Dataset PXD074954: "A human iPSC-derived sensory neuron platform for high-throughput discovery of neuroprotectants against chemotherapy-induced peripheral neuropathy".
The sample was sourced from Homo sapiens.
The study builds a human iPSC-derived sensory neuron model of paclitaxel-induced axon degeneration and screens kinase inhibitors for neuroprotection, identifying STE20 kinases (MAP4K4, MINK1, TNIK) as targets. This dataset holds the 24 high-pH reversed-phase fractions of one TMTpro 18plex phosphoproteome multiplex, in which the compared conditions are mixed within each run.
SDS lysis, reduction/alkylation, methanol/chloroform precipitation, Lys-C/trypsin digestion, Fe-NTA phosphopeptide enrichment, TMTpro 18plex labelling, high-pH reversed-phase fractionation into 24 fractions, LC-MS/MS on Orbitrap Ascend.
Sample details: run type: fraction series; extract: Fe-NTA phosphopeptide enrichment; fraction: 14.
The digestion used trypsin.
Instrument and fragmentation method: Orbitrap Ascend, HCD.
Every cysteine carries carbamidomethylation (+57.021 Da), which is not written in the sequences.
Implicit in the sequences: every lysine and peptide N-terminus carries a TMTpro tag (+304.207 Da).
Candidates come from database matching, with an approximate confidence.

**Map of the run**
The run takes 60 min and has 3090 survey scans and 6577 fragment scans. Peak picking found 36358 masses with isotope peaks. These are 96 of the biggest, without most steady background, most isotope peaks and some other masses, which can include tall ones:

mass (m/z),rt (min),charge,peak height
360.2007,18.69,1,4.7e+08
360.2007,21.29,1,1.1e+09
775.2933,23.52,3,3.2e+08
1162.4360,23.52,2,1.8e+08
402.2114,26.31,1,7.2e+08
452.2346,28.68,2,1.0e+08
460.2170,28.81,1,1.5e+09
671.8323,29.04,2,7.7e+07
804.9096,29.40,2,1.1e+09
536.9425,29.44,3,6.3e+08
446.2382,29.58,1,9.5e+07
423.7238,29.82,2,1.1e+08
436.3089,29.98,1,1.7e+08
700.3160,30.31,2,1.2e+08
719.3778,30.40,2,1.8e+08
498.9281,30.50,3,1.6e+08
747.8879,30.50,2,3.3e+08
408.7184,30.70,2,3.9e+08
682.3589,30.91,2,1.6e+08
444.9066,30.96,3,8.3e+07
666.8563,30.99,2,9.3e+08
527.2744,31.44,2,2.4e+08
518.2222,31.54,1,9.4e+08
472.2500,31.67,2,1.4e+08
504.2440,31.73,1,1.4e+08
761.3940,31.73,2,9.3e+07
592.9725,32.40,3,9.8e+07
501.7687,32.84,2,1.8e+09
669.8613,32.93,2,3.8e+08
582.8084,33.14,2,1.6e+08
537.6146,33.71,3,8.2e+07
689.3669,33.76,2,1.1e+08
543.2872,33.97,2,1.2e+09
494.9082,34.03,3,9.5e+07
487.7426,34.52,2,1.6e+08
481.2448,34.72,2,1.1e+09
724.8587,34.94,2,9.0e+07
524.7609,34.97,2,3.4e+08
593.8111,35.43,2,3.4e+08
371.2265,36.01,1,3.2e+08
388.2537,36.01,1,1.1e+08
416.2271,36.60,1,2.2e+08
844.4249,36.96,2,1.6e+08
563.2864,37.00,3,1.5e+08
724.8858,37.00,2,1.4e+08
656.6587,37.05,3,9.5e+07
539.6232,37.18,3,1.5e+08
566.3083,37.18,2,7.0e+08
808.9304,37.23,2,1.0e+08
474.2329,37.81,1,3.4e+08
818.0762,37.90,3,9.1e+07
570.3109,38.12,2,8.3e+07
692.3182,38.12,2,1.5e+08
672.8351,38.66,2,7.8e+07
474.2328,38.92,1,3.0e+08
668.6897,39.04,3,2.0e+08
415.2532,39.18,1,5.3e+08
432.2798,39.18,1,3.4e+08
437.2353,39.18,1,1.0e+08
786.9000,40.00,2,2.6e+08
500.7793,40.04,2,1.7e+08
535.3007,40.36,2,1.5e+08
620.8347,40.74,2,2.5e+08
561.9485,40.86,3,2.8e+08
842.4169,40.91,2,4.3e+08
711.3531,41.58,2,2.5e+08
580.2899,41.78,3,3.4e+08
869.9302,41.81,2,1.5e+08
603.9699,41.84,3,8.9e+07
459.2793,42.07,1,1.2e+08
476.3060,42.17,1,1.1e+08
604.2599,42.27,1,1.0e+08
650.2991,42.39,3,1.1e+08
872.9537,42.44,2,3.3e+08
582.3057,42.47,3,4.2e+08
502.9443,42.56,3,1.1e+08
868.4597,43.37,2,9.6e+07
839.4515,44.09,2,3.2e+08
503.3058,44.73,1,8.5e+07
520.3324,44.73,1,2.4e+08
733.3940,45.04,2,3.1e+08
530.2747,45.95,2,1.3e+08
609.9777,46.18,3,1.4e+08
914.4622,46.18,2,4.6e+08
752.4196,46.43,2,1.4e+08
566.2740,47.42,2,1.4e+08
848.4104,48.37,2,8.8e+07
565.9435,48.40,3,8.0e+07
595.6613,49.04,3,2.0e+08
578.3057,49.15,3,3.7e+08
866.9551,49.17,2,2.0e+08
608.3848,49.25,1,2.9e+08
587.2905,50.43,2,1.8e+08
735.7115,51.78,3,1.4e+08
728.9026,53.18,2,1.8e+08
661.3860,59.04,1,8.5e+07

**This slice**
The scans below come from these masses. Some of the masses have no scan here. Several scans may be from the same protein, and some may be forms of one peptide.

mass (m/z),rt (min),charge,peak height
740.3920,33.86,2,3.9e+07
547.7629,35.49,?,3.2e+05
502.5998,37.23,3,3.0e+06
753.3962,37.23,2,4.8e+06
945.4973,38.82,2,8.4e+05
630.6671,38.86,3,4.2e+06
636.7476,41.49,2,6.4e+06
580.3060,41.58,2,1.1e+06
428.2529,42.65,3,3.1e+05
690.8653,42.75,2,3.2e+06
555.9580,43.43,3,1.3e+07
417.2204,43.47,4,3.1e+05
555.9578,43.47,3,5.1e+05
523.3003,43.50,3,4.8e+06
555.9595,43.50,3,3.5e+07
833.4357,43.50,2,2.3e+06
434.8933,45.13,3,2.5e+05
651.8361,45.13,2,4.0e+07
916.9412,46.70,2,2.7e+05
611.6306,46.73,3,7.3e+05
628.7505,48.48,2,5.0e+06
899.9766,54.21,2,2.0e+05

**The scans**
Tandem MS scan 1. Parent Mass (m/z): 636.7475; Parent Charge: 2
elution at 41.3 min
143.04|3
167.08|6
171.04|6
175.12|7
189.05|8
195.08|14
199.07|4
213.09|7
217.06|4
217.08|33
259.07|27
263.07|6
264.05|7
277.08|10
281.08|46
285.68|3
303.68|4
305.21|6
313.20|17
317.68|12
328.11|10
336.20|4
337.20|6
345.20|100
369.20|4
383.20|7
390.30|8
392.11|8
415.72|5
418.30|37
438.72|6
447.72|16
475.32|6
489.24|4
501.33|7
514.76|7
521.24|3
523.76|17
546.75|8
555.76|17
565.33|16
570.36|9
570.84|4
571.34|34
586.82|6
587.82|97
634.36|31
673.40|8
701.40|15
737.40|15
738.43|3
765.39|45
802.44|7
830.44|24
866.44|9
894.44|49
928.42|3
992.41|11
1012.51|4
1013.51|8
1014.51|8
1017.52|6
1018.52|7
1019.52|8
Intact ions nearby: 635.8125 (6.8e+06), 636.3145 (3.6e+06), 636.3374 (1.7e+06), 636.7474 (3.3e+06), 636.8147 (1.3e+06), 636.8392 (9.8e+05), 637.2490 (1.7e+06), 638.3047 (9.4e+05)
Interpreted peaks:
281.08: y2 +M[Oxidation]D
418.30: b1 +L
565.33: b2 +M[Oxidation]
992.41: b5 +S[Phospho]ME
217.08: y2-64
263.07: y2-18
392.11: y3-18
501.33: b2-64
634.36: b3-98
765.39: b4-98
894.44: b5-98
928.42: b5-64
390.30: a1
305.21: intact tag
Interpretation: LM[Oxidation]S[Phospho]MEM[Oxidation]D, 0.99
Source protein: Prostaglandin F2 receptor negative regulator (PTGFRN, Q9P2B2)

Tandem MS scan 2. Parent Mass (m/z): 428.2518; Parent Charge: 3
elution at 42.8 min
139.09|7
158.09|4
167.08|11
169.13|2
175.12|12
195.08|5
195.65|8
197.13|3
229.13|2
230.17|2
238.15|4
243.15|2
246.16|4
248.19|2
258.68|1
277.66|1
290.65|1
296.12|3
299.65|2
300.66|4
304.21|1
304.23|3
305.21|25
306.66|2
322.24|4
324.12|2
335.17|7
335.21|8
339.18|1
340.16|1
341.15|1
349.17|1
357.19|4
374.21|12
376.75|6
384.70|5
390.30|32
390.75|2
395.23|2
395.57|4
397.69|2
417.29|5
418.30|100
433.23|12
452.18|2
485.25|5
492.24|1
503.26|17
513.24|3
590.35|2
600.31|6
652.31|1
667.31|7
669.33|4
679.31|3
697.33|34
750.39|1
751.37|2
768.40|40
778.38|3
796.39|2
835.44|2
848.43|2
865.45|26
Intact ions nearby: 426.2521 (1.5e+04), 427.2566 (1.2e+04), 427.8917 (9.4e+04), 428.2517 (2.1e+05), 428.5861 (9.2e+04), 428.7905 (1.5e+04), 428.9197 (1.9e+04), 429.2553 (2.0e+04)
Interpreted peaks:
175.12: y1 +R
246.16: y2 +A
374.21: y3 +Q
503.26: y4 +E
600.31: y5 +P
300.66: y5^2
669.33: y6 +S[Dehydrated]
335.17: y6^2
768.40: y7 +V
384.70: y7^2
865.45: y8 +P
433.23: y8^2
418.30: b1 +I
158.09: y1-17
229.13: y2-17
357.19: y3-17
485.25: y4-18
652.31: y6-17
750.39: y7-18
751.37: y7-17
848.43: y8-17
390.30: a1
139.09: internal-S[Dehydrated]P-28
167.08: internal-S[Dehydrated]P
169.13: internal-PV-28
197.13: internal-PV
296.12: internal-S[Dehydrated]PE
492.24: internal-PVS[Dehydrated]PE
305.21: intact tag
Interpretation: IPVS[Dehydrated]PEQAR, 0.90
Source protein: Actin-related protein 8 (ACTR8, Q9H981)

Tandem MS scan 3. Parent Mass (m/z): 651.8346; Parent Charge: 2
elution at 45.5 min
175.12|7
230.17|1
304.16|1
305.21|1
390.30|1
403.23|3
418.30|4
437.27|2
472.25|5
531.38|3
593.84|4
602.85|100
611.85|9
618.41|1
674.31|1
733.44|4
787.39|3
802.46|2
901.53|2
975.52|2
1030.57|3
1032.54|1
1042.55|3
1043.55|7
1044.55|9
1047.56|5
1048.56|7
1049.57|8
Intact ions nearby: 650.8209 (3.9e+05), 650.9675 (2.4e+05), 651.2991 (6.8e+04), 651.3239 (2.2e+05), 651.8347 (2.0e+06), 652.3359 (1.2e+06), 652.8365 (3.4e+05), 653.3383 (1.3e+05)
Interpreted peaks:
175.12: y1 +R
304.16: y2 +E
403.23: y3 +V
418.30: b1 +L
531.38: b2 +I
618.41: b3 +S
733.44: b4 +D
472.25: y4-98
674.31: y6-98
787.39: y7-98
802.46: b5-98
901.53: b6-98
1030.57: b7-98
390.30: a1
602.85: parent-98^2
305.21: intact tag
Interpretation: LISDS[Phospho]VER, 0.99
Source protein: Zinc finger CCCH domain-containing protein 13 (ZC3H13, Q5T200)

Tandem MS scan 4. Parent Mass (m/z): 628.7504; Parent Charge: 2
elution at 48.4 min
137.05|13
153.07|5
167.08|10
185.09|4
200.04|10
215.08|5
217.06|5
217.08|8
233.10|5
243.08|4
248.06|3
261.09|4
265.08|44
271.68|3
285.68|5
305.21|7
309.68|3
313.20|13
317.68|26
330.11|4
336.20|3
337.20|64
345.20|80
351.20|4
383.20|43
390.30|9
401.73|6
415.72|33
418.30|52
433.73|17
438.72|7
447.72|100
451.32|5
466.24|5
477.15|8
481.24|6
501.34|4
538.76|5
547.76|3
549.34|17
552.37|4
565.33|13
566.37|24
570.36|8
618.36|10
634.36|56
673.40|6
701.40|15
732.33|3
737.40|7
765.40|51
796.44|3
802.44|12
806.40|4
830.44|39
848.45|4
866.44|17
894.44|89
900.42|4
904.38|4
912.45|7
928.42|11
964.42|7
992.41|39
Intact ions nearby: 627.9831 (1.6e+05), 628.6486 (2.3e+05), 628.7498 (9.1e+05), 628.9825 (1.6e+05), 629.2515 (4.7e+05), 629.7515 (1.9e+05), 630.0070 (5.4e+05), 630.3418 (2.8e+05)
Relative to scan 1, the neutral mass is about 15.99 Da lighter. Recurring here: scan 1's b1, b2 and b5. Moved by the same mass: scan 1's y2 to 265.08.
Interpreted peaks:
265.08: y2 +MD
418.30: b1 +L
565.33: b2 +M[Oxidation]
732.33: b3 +S[Phospho]
992.41: b5 +ME
501.34: b2-64
634.36: b3-98
765.40: b4-98
894.44: b5-98
928.42: b5-64
390.30: a1
964.42: a5
305.21: intact tag
Interpretation: LM[Oxidation]S[Phospho]MEMD, 0.98
Source protein: Prostaglandin F2 receptor negative regulator (PTGFRN, Q9P2B2)

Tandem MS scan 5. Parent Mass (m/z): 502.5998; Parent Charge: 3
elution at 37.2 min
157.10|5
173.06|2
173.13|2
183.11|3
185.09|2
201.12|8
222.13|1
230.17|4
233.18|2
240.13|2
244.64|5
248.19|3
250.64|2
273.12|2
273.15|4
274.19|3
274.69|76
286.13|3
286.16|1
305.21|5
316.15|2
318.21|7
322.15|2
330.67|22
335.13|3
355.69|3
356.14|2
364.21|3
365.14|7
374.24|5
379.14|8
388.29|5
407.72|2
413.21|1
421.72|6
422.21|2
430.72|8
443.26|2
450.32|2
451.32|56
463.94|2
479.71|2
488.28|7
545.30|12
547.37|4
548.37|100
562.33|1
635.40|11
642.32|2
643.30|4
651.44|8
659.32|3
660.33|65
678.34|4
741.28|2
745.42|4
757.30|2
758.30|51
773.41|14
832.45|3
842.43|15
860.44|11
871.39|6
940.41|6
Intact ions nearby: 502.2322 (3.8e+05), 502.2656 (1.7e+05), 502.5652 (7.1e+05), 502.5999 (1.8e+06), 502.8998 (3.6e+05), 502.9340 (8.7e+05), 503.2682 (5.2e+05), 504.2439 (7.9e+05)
Interpreted peaks:
451.32: y1 +K
548.37: y2 +P
274.69: y2^2
635.40: y3 +S
318.21: y3^2
758.30: b4
871.39: b5 +L
488.28: b2-98
545.30: b3-98
660.33: b4-98
741.28: b4-17
773.41: b5-98
860.44: b6-98
940.41: b6-18
157.10: internal-SP-28
173.06: internal-GD
173.13: internal-LS-28
183.11: internal-LS-18
185.09: internal-SP
201.12: internal-LS
316.15: internal-DLS
305.21: intact tag
Interpretation: S[Phospho]NGDLSPK, 0.99
Source protein: MARCKS-related protein (MARCKSL1, P49006)

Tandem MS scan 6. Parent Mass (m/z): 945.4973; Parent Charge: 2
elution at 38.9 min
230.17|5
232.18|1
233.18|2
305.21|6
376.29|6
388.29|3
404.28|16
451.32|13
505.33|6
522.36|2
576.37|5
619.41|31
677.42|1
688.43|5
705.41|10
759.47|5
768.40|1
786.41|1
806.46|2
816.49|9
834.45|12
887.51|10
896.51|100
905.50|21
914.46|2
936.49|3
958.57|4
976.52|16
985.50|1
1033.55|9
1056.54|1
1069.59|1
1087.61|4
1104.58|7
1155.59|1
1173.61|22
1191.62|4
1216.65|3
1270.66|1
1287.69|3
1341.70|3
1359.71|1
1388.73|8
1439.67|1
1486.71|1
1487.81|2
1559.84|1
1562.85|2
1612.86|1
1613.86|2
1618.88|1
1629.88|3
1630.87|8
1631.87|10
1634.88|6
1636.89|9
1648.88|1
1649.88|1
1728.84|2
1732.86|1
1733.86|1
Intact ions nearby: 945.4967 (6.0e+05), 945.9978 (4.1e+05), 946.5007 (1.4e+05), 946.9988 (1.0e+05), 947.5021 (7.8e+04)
Interpreted peaks:
451.32: y1 +K
522.36: y2 +A
619.41: y3 +P
786.41: y4 +S[Phospho]
914.46: y6 +GA
985.50: y7 +A
1056.54: y8 +A
1486.71: y12
404.28: b1 +V
505.33: b2 +T
576.37: b3 +A
705.41: b4 +E
834.45: b5 +E
976.52: b7 +AA
1033.55: b8 +G
1104.58: b9 +A
1439.67: b12 +S[Phospho]PA
688.43: y4-98
768.40: y4-18
759.47: y5-98
816.49: y6-98
958.57: y8-98
1087.61: y9-98
1216.65: y10-98
1287.69: y11-98
1388.73: y12-98
1173.61: b10-98
1270.66: b11-98
1341.70: b12-98
376.29: a1
677.42: a4
806.46: a5
896.51: parent-98^2
936.49: parent-18^2
305.21: intact tag
Interpretation: VTAEEAAGAS[Phospho]PAK, 0.99
Source protein: MARCKS-related protein (MARCKSL1, P49006)

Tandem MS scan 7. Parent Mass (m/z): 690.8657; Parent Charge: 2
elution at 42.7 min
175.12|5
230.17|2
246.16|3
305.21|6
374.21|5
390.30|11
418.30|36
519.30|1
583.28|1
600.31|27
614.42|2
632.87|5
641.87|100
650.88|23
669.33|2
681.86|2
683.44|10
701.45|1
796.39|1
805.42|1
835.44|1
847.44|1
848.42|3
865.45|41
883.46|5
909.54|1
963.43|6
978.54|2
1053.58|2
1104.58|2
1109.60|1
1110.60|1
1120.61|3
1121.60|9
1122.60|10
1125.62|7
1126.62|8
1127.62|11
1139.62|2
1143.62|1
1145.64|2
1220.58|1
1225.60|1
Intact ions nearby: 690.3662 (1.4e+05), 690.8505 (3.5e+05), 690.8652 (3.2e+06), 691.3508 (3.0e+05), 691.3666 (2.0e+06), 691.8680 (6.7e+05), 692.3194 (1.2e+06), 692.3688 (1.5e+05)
Against scan 2, this peptide measures about 97.98 Da heavier. Recurring here: that scan's b1, y1, y2, y3 and y5. Moved by the same mass: scan 2's y8 to 963.43.
Interpreted peaks:
175.12: y1 +R
246.16: y2 +A
374.21: y3 +Q
600.31: y5 +PE
963.43: y8 +PVS[Phospho]
418.30: b1 +I
614.42: b3 +PV
583.28: y5-17
669.33: y6-98
865.45: y8-98
683.44: b4-98
909.54: b6-98
390.30: a1
641.87: parent-98^2
681.86: parent-18^2
305.21: intact tag
Interpretation: IPVS[Phospho]PEQAR, 0.99
Source protein: Actin-related protein 8 (ACTR8, Q9H981)

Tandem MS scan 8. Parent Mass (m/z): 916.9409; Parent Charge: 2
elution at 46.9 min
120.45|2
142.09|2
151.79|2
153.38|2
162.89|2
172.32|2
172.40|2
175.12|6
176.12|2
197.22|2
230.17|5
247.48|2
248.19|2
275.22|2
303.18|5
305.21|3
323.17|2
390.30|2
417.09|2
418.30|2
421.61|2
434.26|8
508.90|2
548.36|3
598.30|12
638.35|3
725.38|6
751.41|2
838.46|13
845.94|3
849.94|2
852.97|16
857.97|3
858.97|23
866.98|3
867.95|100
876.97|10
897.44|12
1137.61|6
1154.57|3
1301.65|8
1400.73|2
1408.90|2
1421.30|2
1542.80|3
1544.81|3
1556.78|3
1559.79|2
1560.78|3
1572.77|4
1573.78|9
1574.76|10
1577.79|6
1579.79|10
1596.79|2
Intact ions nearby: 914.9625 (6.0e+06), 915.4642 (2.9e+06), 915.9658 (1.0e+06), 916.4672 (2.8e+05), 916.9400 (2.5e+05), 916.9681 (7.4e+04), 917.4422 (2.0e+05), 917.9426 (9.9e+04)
Interpreted peaks:
175.12: y1 +R
303.18: y2 +Q
434.26: b1 +E
638.35: b3 +FG
725.38: b4 +S
838.46: b5 +L
1137.61: b8 +PTT
598.30: y5-98
897.44: y8-98
1154.57: y11-98
1301.65: y12-98
1560.78: b12-98
867.95: parent-98^2
305.21: intact tag
Interpretation: EFGSLPTTPS[Phospho]EQR, 0.95
Source protein: Syntaxin-7 (STX7, O15400)

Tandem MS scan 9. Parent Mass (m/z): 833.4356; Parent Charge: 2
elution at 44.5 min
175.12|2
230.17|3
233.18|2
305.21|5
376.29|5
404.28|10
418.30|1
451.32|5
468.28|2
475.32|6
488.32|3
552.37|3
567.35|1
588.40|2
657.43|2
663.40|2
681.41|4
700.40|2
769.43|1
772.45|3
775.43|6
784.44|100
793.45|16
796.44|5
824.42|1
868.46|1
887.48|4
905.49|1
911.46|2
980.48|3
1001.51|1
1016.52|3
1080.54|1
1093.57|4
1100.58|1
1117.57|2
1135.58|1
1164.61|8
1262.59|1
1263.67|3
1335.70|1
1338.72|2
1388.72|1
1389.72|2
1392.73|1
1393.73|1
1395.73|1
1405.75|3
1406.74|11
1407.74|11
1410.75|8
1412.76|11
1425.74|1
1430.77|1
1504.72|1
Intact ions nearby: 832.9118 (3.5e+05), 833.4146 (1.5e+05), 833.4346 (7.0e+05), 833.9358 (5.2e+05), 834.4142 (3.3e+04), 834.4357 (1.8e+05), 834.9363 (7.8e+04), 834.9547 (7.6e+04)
Interpreted peaks:
451.32: y1 +K
552.37: y2 +T
681.41: y3 +E
796.44: y4 +D
911.46: y5 +D
1262.59: y8 +ALS[Phospho]
404.28: b1 +V
475.32: b2 +A
588.40: b3 +L
663.40: y3-18
980.48: y6-98
1093.57: y7-98
1164.61: y8-98
657.43: b4-98
772.45: b5-98
887.48: b6-98
1016.52: b7-98
1117.57: b8-98
376.29: a1
784.44: parent-98^2
824.42: parent-18^2
305.21: intact tag
Interpretation: VALS[Phospho]DDETK, 0.99
Source protein: DNA polymerase delta subunit 3 (POLD3, Q15054)

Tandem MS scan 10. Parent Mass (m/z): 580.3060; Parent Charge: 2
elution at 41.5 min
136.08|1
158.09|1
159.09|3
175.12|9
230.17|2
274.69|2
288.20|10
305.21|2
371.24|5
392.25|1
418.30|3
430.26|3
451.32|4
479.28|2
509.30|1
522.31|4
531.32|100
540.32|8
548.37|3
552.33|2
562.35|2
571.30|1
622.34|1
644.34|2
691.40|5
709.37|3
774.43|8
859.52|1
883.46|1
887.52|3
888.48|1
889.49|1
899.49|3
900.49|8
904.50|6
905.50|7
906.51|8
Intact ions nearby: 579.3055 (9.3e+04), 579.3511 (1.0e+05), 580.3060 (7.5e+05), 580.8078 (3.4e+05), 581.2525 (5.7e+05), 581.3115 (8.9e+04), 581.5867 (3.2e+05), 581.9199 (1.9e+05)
Interpreted peaks:
175.12: y1 +R
288.20: y2 +L
418.30: b1 +L
691.40: b4 +GTD
158.09: y1-17
371.24: y3-98
644.34: y6-98
774.43: b5-98
887.52: b6-98
548.37: a3
531.32: parent-98^2
571.30: parent-18^2
305.21: intact tag
Interpretation: LGTDT[Phospho]LR, 0.65; else SGEIT[Phospho]LR, 0.10
Another sequence also explains some of the peaks.
Source protein: Methenyltetrahydrofolate synthase domain-containing protein (MTHFSD, Q2M296), if the peptide is right

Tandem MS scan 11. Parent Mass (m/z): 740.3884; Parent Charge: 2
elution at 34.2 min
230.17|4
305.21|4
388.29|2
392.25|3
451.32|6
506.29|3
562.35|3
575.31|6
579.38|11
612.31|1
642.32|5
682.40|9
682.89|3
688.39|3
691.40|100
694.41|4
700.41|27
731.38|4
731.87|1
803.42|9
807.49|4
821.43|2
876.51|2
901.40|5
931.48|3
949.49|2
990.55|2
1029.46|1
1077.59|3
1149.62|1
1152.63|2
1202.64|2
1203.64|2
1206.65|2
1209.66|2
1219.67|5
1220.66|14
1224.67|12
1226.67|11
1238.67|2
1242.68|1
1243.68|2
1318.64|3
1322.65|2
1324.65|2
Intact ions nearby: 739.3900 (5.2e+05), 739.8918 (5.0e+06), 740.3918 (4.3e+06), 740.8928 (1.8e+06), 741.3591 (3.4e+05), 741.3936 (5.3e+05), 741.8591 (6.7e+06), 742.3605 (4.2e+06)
Interpreted peaks:
451.32: y1 +K
579.38: y2 +Q
694.41: y3 +D
807.49: y4 +L
392.25: b1 +S
506.29: b2 +N
901.40: b5 +S[Phospho]LD
1029.46: b6 +Q
562.35: y2-17
876.51: y5-98
990.55: y6-98
575.31: b3-98
688.39: b4-98
803.42: b5-98
931.48: b6-98
691.40: parent-98^2
731.38: parent-18^2
731.87: parent-17^2
305.21: intact tag
Interpretation: SNS[Phospho]LDQK, 0.99
Source protein: Kinesin-like protein KIF1B (KIF1B, O60333)

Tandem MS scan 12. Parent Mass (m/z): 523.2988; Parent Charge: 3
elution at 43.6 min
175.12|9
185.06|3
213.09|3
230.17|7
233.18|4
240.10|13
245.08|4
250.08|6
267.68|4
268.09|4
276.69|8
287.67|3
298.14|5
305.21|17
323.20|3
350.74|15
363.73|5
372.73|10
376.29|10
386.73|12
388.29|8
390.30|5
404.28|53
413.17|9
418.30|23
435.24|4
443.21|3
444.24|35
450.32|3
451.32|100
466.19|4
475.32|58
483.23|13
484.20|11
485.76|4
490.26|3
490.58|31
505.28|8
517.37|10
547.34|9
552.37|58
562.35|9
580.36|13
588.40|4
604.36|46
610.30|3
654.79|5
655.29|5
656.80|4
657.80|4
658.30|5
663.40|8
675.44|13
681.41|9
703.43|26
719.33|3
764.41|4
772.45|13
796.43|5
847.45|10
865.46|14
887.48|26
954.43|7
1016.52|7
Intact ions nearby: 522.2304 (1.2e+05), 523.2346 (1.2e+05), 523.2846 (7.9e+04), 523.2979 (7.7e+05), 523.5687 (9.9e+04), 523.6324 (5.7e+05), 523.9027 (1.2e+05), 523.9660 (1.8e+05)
Against scan 9, this peptide measures about 97.98 Da lighter. Shared peaks include scan 9's b1, b2, b3, y1, y2, y3 and y4.
Interpreted peaks:
451.32: y1 +K
552.37: y2 +T
276.69: y2^2
681.41: y3 +E
796.43: y4 +D
404.28: b1 +V
475.32: b2 +A
588.40: b3 +L
675.44: b4 +S
772.45: b5 +D[Dehydrated]
887.48: b6 +D
1016.52: b7 +E
267.68: y2-18^2
663.40: y3-18
376.29: a1
185.06: internal-SD[Dehydrated]
245.08: internal-DE
298.14: internal-LSD[Dehydrated]
413.17: internal-LSD[Dehydrated]D
305.21: intact tag
Interpretation: VALSD[Dehydrated]DETK, 0.60; else VALS[Dehydrated]DDETK, 0.30
The site of the modification is ambiguous.
Source protein: DNA polymerase delta subunit 3 (POLD3, Q15054)

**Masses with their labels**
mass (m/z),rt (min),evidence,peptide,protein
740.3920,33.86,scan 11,SNS[Phospho]LDQK,KIF1B
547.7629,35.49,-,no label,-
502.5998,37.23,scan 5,S[Phospho]NGDLSPK,MARCKSL1
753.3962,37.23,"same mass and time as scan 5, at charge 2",S[Phospho]NGDLSPK,MARCKSL1
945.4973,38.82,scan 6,VTAEEAAGAS[Phospho]PAK,MARCKSL1
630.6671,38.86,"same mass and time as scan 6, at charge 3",VTAEEAAGAS[Phospho]PAK,MARCKSL1
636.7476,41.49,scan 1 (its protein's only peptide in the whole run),LM[Oxidation]S[Phospho]MEM[Oxidation]D,PTGFRN (rests on one peptide)
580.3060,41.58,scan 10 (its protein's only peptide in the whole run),LGTDT[Phospho]LR (uncertain),"MTHFSD, if the peptide is right (rests on one peptide)"
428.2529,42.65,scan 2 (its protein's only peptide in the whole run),IPVS[Dehydrated]PEQAR,ACTR8 (rests on one peptide)
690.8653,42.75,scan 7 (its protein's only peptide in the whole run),IPVS[Phospho]PEQAR,ACTR8 (rests on one peptide)
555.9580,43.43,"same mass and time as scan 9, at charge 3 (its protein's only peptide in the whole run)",VALS[Phospho]DDETK,POLD3 (rests on one peptide)
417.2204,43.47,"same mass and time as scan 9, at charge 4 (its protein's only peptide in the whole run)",VALS[Phospho]DDETK,POLD3 (rests on one peptide)
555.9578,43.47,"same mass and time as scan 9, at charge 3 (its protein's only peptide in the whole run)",VALS[Phospho]DDETK,POLD3 (rests on one peptide)
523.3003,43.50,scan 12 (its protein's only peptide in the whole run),VALSD[Dehydrated]DETK (site uncertain),POLD3 (rests on one peptide)
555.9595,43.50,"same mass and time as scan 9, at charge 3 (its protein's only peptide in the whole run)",VALS[Phospho]DDETK,POLD3 (rests on one peptide)
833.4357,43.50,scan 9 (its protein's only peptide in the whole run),VALS[Phospho]DDETK,POLD3 (rests on one peptide)
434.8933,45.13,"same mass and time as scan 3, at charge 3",LISDS[Phospho]VER,ZC3H13
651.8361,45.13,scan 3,LISDS[Phospho]VER,ZC3H13
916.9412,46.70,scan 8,EFGSLPTTPS[Phospho]EQR,STX7
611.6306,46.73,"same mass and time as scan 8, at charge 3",EFGSLPTTPS[Phospho]EQR,STX7
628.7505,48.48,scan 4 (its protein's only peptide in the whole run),LM[Oxidation]S[Phospho]MEMD,PTGFRN (rests on one peptide)
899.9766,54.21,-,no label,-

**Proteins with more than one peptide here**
- Scans 5 and 6: 2 peptides of MARCKS-related protein (MARCKSL1, P49006). These scans cover residues 13-25 and 36-43 of its 195 residues.